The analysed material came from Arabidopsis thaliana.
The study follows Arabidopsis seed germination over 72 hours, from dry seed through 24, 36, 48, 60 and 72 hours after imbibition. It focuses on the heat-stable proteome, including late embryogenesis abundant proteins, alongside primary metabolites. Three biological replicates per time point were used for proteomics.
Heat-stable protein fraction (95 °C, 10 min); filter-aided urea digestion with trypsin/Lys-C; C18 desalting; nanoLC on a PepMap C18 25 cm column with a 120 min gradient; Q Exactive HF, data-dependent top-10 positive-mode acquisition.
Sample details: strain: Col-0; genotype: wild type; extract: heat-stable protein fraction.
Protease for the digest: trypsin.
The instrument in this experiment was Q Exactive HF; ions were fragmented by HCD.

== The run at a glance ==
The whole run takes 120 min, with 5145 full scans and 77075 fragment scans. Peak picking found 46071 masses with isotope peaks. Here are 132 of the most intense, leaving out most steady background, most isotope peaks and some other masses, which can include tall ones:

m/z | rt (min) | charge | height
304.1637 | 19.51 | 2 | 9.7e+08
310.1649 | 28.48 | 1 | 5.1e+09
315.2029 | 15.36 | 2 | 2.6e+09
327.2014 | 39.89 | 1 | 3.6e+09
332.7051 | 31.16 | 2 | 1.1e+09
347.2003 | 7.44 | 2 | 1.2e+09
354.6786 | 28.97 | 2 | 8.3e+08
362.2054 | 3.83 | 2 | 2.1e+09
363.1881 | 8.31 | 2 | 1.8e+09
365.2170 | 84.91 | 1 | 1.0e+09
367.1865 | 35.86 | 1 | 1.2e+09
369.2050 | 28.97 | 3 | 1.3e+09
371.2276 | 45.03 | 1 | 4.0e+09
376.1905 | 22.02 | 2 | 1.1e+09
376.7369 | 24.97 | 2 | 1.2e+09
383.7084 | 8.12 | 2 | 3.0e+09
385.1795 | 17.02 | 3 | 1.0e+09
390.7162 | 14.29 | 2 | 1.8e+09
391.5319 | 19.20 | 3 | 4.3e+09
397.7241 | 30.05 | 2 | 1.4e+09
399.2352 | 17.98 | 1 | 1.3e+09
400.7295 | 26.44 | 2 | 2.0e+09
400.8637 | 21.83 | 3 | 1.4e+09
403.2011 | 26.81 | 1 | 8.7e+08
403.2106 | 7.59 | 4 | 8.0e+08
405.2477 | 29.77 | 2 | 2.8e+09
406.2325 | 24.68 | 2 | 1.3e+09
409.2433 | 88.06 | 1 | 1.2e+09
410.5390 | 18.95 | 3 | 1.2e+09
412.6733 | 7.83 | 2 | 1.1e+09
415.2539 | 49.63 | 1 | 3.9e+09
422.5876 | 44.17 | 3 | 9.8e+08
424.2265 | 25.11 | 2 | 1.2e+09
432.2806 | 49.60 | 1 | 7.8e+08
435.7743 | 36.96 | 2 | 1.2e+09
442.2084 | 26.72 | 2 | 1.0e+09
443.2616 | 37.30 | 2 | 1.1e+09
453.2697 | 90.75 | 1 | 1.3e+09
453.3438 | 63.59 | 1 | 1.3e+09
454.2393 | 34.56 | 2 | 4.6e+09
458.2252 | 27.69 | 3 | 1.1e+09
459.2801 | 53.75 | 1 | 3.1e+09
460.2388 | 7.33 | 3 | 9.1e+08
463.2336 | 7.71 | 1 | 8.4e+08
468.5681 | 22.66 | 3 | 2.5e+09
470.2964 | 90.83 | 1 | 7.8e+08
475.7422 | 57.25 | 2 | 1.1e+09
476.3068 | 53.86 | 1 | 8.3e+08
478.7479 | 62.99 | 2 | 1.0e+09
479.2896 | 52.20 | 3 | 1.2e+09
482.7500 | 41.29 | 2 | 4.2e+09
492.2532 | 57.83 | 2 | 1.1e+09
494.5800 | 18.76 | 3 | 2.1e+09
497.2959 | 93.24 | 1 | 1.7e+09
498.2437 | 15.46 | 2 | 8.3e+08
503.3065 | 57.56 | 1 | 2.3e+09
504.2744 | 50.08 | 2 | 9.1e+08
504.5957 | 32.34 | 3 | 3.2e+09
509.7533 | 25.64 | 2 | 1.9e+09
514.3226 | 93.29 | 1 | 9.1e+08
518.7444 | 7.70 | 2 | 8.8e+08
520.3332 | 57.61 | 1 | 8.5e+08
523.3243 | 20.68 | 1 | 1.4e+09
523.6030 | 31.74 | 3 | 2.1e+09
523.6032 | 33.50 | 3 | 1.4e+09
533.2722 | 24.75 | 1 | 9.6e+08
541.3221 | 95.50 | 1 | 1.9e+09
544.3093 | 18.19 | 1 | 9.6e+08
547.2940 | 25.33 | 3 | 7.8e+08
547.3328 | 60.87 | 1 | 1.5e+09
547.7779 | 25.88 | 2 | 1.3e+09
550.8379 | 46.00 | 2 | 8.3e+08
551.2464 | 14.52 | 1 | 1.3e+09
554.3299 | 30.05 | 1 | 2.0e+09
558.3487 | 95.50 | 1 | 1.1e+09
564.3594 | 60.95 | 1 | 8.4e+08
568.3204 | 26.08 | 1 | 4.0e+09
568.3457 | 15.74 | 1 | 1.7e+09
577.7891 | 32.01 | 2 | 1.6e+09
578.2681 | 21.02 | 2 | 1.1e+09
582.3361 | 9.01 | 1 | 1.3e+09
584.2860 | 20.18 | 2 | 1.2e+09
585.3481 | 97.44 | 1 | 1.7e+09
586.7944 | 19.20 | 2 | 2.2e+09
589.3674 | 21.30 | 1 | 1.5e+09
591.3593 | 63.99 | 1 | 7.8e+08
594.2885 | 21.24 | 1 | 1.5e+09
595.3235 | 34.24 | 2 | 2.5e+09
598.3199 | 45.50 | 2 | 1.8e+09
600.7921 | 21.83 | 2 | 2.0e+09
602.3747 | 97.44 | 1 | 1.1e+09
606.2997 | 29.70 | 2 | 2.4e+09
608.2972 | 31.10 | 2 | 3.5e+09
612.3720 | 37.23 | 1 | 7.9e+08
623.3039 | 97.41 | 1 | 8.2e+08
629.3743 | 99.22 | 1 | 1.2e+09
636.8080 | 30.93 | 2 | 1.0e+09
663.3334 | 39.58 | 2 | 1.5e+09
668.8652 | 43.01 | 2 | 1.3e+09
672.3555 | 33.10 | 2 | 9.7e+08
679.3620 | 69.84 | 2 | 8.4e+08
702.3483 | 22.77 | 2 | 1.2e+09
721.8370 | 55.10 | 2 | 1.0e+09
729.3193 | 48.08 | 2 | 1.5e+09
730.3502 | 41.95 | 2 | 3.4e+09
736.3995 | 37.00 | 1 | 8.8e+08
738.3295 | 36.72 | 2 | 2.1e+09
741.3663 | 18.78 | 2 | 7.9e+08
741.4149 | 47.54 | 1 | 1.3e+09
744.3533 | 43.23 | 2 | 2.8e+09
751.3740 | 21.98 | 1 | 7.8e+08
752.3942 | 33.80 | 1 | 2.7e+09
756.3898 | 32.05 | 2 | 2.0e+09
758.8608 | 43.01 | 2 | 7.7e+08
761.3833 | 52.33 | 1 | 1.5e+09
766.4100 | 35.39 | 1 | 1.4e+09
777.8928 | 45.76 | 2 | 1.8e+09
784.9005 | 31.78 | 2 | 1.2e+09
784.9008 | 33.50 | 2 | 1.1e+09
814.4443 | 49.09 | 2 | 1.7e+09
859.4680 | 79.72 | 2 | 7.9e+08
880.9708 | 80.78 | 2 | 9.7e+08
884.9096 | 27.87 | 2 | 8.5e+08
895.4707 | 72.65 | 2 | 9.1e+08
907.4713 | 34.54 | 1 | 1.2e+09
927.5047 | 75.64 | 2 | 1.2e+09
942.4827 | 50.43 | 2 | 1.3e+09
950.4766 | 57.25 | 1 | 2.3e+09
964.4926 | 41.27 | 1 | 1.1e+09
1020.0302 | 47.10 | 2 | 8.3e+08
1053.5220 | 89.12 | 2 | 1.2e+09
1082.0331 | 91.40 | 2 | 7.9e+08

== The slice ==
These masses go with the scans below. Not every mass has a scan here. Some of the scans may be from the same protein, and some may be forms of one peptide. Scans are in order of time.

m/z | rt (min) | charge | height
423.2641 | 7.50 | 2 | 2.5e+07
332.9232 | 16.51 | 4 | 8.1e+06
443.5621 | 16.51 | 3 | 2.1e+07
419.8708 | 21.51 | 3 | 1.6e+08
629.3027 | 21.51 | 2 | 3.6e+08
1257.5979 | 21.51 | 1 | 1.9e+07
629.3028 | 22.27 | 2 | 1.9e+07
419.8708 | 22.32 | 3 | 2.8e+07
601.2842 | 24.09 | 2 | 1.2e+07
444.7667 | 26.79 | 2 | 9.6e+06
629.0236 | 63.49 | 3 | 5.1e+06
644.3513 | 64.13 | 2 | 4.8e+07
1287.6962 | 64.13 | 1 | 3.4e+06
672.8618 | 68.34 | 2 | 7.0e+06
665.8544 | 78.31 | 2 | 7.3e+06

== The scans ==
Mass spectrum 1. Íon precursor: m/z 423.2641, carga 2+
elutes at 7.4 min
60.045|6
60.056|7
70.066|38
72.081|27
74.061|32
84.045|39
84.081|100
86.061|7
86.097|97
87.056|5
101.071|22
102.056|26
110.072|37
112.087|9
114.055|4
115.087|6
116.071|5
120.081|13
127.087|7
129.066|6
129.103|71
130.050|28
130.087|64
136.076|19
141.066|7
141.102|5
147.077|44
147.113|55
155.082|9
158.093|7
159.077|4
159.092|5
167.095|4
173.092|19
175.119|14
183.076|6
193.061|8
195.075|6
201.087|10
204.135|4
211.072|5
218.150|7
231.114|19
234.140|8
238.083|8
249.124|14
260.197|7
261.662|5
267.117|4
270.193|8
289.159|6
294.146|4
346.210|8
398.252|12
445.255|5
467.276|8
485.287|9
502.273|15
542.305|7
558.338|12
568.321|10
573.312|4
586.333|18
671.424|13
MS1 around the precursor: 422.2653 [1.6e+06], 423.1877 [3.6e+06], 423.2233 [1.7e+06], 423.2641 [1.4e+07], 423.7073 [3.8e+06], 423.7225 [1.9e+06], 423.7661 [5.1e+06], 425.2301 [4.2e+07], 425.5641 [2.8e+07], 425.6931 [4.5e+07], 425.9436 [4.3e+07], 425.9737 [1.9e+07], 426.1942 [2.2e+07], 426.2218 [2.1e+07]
Peptide candidates:
* RLQSTLK (0.95)
Fragment ions:
60.05,imm(S)
74.06,imm(T)
84.05,imm(Q-NH3)
84.08,imm(K-NH3)
86.10,imm(L/I)
101.07,imm(Q)
112.09,imm(R-NH3)
129.10,y1-H2O
130.09,y1-NH3
147.11,y1
234.14,b4-H2O 2+
260.20,y2
270.19,b2
398.25,b3
467.28,b4-H2O
485.29,b4
558.34,a5
568.32,b5-H2O
586.33,b5

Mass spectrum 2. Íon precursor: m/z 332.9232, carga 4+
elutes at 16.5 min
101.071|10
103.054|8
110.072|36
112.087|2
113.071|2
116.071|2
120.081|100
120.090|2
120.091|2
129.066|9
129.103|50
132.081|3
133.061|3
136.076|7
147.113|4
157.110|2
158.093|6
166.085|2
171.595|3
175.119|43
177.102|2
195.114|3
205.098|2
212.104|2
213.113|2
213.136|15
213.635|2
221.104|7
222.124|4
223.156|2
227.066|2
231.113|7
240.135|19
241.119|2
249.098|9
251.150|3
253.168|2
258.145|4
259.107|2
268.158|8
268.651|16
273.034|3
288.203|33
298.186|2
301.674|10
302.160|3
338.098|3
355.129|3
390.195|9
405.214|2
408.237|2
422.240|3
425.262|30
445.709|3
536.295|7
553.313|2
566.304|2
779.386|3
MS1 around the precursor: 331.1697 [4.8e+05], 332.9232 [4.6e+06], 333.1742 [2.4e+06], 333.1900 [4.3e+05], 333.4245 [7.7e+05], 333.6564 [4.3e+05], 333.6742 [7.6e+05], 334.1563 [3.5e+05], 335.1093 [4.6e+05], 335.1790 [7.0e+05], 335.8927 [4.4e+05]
Peptide candidates:
* KEFQQDQHLR (0.99)
Fragment ions:
101.07,imm(Q)
110.07,imm(H)
112.09,imm(R-NH3)
120.08,imm(F)
157.11,y1-H2O
158.09,y1-NH3
175.12,y1
213.14,y3 2+
223.16,internal-HL-CO
240.14,b2-H2O
241.12,b2-NH3
251.15,internal-HL
258.15,b2
268.65,y4-NH3 2+
288.20,y2
390.20,y6-NH3 2+
405.21,b3
408.24,y3-NH3
425.26,y3
536.30,y4-NH3
779.39,y6-NH3

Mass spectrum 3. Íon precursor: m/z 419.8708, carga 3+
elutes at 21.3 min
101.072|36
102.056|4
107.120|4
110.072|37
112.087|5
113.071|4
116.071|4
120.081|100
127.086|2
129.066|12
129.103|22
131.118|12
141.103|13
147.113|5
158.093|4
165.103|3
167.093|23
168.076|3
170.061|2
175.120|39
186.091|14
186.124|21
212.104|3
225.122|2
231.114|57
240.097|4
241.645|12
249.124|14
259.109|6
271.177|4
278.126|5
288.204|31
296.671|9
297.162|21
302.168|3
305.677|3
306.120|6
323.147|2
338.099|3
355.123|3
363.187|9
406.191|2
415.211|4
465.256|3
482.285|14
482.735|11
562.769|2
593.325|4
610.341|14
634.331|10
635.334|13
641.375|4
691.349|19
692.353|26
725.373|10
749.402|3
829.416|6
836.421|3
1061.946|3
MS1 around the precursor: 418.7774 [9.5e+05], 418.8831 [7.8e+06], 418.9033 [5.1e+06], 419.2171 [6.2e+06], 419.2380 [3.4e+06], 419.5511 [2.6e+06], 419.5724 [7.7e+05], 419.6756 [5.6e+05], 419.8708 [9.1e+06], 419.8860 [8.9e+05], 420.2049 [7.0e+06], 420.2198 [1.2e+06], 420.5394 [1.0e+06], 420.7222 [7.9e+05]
Peptide candidates:
* EFQQDQH[+57.0215]LR (0.90)
Fragment ions:
101.07,imm(Q)
102.06,a1
110.07,imm(H)
112.09,imm(R-NH3)
120.08,imm(F)
158.09,y1-NH3
175.12,y1
241.65,y3 2+
249.12,a2
259.11,b2-H2O
271.18,y2-NH3
288.20,y2
297.16,y4-NH3 2+
305.68,y4 2+
323.15,internal-QH[+57.0215]
363.19,y5 2+
465.26,y3-NH3
482.29,y3
482.74,y7-NH3 2+
593.33,y4-NH3
610.34,y4
725.37,y5

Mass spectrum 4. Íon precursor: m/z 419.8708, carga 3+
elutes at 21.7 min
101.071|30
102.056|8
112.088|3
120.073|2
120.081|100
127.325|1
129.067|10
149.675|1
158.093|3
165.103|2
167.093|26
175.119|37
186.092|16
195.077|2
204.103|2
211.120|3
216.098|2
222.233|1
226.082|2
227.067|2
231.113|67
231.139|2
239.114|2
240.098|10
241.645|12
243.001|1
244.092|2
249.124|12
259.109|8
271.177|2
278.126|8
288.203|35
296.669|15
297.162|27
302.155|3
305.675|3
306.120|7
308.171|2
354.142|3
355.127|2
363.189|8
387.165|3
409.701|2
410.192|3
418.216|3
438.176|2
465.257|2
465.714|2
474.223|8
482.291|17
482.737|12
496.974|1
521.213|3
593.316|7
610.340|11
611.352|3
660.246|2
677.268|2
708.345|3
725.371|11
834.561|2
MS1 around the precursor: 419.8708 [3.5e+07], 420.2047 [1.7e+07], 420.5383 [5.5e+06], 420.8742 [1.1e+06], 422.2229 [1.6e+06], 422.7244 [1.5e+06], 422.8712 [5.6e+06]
The same precursor as scan 3 and at about the same time. Recurring here: that scan's y1, y2, y3 2+, y4, y4 2+, y5 and y5 2+.
Peptide candidates:
* EFQQDQH[+57.0215]LR (0.90)
Fragment ions:
101.07,imm(Q)
102.06,a1
112.09,imm(R-NH3)
120.08,imm(F)
158.09,y1-NH3
175.12,y1
216.10,internal-QD-CO
241.65,y3 2+
244.09,internal-QD
249.12,a2
259.11,b2-H2O
271.18,y2-NH3
288.20,y2
297.16,y4-NH3 2+
305.68,y4 2+
308.17,internal-H[+57.0215]L
363.19,y5 2+
387.17,b3-H2O
418.22,y6-H2O 2+
438.18,internal-DQH[+57.0215]
465.26,y3-NH3
482.74,y7-NH3 2+
593.32,y4-NH3
610.34,y4
708.35,y5-NH3
725.37,y5

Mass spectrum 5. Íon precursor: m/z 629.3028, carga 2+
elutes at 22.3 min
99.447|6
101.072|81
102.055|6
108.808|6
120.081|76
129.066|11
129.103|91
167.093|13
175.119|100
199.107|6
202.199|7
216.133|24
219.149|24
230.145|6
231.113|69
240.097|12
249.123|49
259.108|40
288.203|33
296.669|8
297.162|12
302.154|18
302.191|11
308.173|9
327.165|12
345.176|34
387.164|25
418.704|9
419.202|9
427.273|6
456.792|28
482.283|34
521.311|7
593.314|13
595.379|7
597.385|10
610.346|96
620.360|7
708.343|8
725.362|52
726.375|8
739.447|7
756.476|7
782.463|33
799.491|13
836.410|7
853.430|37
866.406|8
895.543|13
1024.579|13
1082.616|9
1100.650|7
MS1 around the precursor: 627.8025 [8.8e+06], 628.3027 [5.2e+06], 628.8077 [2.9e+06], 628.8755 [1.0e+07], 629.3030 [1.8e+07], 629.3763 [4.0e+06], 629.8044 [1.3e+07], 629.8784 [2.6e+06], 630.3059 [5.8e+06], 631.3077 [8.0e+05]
The same neutral mass as scan 3, in a different charge state. Recurring here: scan 3's y1, y2, y3, y4 and y5.
Peptide candidates:
* EFQQDQH[+57.0215]LR (0.90)
Fragment ions:
101.07,imm(Q)
102.06,a1
120.08,imm(F)
175.12,y1
249.12,a2
259.11,b2-H2O
288.20,y2
297.16,y4-NH3 2+
308.17,internal-H[+57.0215]L
387.16,b3-H2O
418.70,y6-NH3 2+
419.20,y6-NH3 2+ 13C
482.28,y3
593.31,y4-NH3
610.35,y4
708.34,y5-NH3
725.36,y5
836.41,y6-NH3
853.43,y6

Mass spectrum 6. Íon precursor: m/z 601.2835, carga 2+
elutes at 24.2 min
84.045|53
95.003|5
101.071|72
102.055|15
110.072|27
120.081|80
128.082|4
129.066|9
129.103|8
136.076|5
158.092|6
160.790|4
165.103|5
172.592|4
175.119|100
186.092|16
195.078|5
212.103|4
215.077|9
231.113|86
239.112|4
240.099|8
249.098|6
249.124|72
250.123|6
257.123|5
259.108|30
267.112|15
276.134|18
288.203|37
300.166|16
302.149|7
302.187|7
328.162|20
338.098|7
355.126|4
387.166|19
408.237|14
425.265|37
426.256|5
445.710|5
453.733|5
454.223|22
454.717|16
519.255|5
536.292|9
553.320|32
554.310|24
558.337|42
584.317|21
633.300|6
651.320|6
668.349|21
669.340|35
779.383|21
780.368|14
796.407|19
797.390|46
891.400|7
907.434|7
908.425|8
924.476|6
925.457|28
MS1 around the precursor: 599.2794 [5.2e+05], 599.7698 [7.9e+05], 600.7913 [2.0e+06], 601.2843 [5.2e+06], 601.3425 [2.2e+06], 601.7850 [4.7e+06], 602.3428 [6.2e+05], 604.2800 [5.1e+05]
Compared with scan 3, this peptide measures about 56.04 Da lighter. The peaks in common include scan 3's y1 and y2. Shifted by that mass: that scan's y4 to 554.31, y5 to 669.34.
Peptide candidates:
* EFQQDQ[+0.9840]HLR (0.70)
* EFQQ[+0.9840]DQHLR (0.25)
The site of the modification is ambiguous.
Fragment ions for the leading candidate:
84.05,imm(E-H2O)
101.07,imm(Q)
102.06,a1
110.07,imm(H)
120.08,imm(F)
158.09,y1-NH3
175.12,y1
249.12,a2
259.11,b2-H2O
267.11,internal-Q[+0.9840]H
276.13,internal-FQ
288.20,y2
387.17,b3-H2O
408.24,y3-NH3
425.27,y3
454.22,y7-H2O 2+
454.72,y7-NH3 2+
554.31,y4
651.32,y5-H2O
669.34,y5
779.38,y6-H2O
780.37,y6-NH3
797.39,y6
907.43,y7-H2O
908.43,y7-NH3
925.46,y7

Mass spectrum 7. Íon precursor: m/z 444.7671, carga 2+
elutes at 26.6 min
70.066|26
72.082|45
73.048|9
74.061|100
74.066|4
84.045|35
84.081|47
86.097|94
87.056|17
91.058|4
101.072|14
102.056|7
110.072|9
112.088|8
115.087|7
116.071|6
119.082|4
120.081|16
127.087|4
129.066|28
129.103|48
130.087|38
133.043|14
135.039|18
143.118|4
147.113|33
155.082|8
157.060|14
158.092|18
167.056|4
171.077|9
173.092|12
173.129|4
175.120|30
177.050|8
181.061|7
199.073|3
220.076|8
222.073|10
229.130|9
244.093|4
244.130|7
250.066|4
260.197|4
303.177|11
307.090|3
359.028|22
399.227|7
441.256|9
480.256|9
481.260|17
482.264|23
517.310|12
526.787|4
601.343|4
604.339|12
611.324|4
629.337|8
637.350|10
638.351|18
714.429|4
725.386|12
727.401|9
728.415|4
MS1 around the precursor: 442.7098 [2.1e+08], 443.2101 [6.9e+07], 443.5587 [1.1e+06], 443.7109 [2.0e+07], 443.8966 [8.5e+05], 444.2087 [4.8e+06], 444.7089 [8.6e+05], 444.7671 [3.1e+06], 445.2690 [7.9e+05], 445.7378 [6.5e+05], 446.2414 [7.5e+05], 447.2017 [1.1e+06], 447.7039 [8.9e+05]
Peptide candidates: not identified

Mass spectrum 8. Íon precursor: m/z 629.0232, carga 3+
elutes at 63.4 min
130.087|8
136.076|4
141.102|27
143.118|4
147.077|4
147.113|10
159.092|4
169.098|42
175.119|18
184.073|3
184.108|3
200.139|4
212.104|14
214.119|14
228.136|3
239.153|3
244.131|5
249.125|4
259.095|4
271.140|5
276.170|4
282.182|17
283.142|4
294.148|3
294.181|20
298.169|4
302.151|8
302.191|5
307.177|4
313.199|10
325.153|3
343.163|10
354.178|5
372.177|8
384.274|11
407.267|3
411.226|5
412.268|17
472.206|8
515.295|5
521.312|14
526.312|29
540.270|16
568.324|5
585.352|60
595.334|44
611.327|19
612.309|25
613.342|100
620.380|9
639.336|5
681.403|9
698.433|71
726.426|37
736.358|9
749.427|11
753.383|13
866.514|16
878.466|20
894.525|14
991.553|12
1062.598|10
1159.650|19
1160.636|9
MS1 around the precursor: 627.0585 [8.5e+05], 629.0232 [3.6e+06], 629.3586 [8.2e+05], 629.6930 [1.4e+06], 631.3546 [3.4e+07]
Peptide candidates:
* RVGVNSIPAIEEVNIFK (0.99)
Fragment ions:
130.09,y1-NH3
141.10,internal-PA-CO
147.11,y1
169.10,internal-PA
200.14,internal-NI-CO
214.12,internal-VN
228.14,internal-NI
239.15,b2-NH3
259.10,internal-EE
271.14,internal-GVN
276.17,y2-H2O
282.18,internal-IPA
294.18,y2
298.17,b6-H2O 2+
307.18,b6 2+
313.20,b3
325.15,internal-EVN-H2O
343.16,internal-EVN
372.18,internal-IEE
384.27,a4
407.27,y3
411.23,internal-PAIE
412.27,b4
472.21,internal-EEVN
521.31,y4
526.31,b5
540.27,internal-PAIEE
585.35,a6
595.33,b6-H2O
613.34,b6
620.38,y5
639.34,internal-PAIEEV
698.43,a7
726.43,b7
749.43,y6
878.47,y7
894.53,b9
991.55,y8
1062.60,y9
1159.65,y10

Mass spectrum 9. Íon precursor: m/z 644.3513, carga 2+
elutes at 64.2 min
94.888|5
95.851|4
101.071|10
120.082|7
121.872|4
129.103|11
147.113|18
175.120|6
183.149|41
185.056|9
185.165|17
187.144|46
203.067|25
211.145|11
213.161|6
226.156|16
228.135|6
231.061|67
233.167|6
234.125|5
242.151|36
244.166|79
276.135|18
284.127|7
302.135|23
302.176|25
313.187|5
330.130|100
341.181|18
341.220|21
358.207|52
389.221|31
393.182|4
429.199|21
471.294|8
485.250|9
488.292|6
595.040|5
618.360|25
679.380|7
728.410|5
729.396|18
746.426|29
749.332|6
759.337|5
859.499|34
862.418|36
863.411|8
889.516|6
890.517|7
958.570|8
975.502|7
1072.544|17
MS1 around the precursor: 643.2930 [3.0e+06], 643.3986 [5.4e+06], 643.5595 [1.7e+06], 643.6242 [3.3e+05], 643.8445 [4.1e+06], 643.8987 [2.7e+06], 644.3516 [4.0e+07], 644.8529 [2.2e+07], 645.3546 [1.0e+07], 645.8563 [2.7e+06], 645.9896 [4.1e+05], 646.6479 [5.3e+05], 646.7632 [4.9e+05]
Peptide candidates:
* DDVVIQFINPK (0.99)
Fragment ions:
101.07,imm(Q)
120.08,imm(F)
129.10,y1-H2O
147.11,y1
185.17,internal-VI-CO
203.07,a2
213.16,internal-VI
226.16,y2-H2O
228.14,internal-IN
231.06,b2
242.15,internal-IQ
244.17,y2
276.14,internal-QF
302.14,a3
330.13,b3
341.18,y3-NH3
341.22,internal-VIQ
358.21,y3
389.22,internal-IQF
429.20,b4
471.29,y4
618.36,y5
729.40,y6-NH3
746.43,y6
859.50,y7
958.57,y8

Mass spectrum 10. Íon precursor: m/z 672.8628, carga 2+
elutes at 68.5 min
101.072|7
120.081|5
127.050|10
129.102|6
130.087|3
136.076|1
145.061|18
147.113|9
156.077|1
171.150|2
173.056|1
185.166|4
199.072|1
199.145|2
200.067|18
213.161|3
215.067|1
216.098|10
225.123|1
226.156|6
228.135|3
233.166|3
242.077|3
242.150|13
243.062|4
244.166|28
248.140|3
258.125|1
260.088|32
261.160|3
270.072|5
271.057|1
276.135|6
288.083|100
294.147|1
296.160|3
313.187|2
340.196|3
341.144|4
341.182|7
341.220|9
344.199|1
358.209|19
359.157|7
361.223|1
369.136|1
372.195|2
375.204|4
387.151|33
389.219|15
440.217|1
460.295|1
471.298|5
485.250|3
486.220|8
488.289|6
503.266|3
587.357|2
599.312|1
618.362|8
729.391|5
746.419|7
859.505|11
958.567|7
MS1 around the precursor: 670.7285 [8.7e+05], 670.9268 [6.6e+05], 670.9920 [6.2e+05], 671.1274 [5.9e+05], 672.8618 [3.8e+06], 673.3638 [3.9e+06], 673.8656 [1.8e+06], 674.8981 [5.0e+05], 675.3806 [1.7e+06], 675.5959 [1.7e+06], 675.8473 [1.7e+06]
Relative to scan 9, the neutral mass is about 57.02 Da heavier. The peaks in common include scan 9's y1, y2, y3, y4, y5, y6, y7 and y8. Shifted by that mass: that scan's b2 to 288.08, b3 to 387.15, b4 to 486.22.
Peptide candidates:
* [+57.0215]-DDVVIQFINPK (0.60)
* D[+57.0215]DVVIQFINPK (0.20)
* DD[+57.0215]VVIQFINPK (0.10)
The site of the modification is ambiguous.
Fragment ions for the leading candidate:
101.07,imm(Q)
120.08,imm(F)
129.10,y1-H2O
130.09,y1-NH3
145.06,a1
147.11,y1
171.15,internal-VV-CO
173.06,b1
185.17,internal-VI-CO
199.15,internal-VV
213.16,internal-VI
226.16,y2-H2O
228.14,internal-IN
233.17,internal-FI-CO
242.15,internal-IQ
244.17,y2
248.14,internal-QF-CO
260.09,a2
261.16,internal-FI
270.07,b2-H2O
276.14,internal-QF
288.08,b2
340.20,y3-H2O
341.18,y3-NH3
341.22,internal-VIQ
358.21,y3
359.16,a3
375.20,internal-FIN
387.15,b3
389.22,internal-IQF
471.30,y4
486.22,b4
488.29,internal-VIQF
503.27,internal-QFIN
618.36,y5
729.39,y6-NH3
746.42,y6
859.51,y7
958.57,y8

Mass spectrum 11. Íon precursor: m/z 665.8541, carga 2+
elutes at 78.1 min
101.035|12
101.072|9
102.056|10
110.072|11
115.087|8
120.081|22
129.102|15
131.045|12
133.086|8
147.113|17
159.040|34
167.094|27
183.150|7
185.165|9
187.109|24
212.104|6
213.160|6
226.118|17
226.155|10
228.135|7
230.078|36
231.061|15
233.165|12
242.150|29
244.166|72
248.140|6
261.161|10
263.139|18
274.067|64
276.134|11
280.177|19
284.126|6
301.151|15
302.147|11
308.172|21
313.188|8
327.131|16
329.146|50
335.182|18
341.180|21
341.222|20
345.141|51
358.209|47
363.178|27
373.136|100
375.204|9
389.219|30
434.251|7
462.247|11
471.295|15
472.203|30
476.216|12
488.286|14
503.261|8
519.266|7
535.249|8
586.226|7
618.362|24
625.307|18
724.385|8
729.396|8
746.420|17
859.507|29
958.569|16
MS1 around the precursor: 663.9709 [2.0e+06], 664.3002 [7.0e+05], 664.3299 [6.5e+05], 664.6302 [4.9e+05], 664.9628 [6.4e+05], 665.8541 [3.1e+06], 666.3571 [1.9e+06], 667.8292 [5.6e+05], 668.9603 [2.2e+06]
Compared with scan 9, this peptide measures about 43.01 Da heavier. Recurring here: scan 9's y1, y2, y3, y4, y5, y6, y7 and y8. Moved by the same mass: scan 9's b2 to 274.07, b3 to 373.14, b4 to 472.20.
Peptide candidates:
* [+43.0058]-DDVVIQFINPK (0.90)
Fragment ions:
101.07,imm(Q)
120.08,imm(F)
129.10,y1-H2O
131.05,a1
147.11,y1
159.04,b1
185.17,internal-VI-CO
212.10,internal-NP
213.16,internal-VI
226.16,y2-H2O
228.14,internal-IN
233.17,internal-FI-CO
242.15,internal-IQ
244.17,y2
248.14,internal-QF-CO
261.16,internal-FI
274.07,b2
276.13,internal-QF
341.18,y3-NH3
341.22,internal-VIQ
345.14,a3
358.21,y3
373.14,b3
375.20,internal-FIN
389.22,internal-IQF
471.30,y4
472.20,b4
488.29,internal-VIQF
503.26,internal-QFIN
618.36,y5
729.40,y6-NH3
746.42,y6
859.51,y7
958.57,y8

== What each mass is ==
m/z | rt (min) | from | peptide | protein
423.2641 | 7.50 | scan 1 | RLQSTLK | At1g73230 (or a close relative)
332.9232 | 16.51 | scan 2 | KEFQQDQHLR | AT2S4
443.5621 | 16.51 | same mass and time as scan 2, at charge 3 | KEFQQDQHLR | AT2S4
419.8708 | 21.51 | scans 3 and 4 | EFQQDQH[+57.0215]LR | AT2S4
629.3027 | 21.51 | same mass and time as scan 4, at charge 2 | EFQQDQH[+57.0215]LR | AT2S4
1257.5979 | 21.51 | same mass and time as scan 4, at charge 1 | EFQQDQH[+57.0215]LR | AT2S4
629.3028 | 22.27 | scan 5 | EFQQDQH[+57.0215]LR | AT2S4
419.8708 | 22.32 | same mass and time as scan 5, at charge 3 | EFQQDQH[+57.0215]LR | AT2S4
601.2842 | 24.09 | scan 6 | EFQQDQ[+0.9840]HLR (site uncertain) | AT2S4
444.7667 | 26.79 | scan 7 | unassigned | -
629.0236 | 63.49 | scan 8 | RVGVNSIPAIEEVNIFK | At1g73230
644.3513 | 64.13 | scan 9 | DDVVIQFINPK | At1g73230 (or a close relative)
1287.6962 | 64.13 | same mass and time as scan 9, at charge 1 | DDVVIQFINPK | At1g73230 (or a close relative)
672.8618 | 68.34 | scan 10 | [+57.0215]-DDVVIQFINPK (site uncertain) | At1g73230 (or a close relative)
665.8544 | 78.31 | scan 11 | [+43.0058]-DDVVIQFINPK | At1g73230 (or a close relative)

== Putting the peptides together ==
- Scans 1, 8, 9, 10 and 11: 3 peptides of Nascent polypeptide-associated complex subunit beta (At1g73230, Q9CAT7). These scans cover residues 38-72 of its 165 residues. 2 of the peptides could also come from a close relative.
- Scans 2, 3, 4, 5 and 6: 2 peptides of 2S seed storage protein 4 (AT2S4, P15460). These scans cover residues 47-56 of its 166 residues.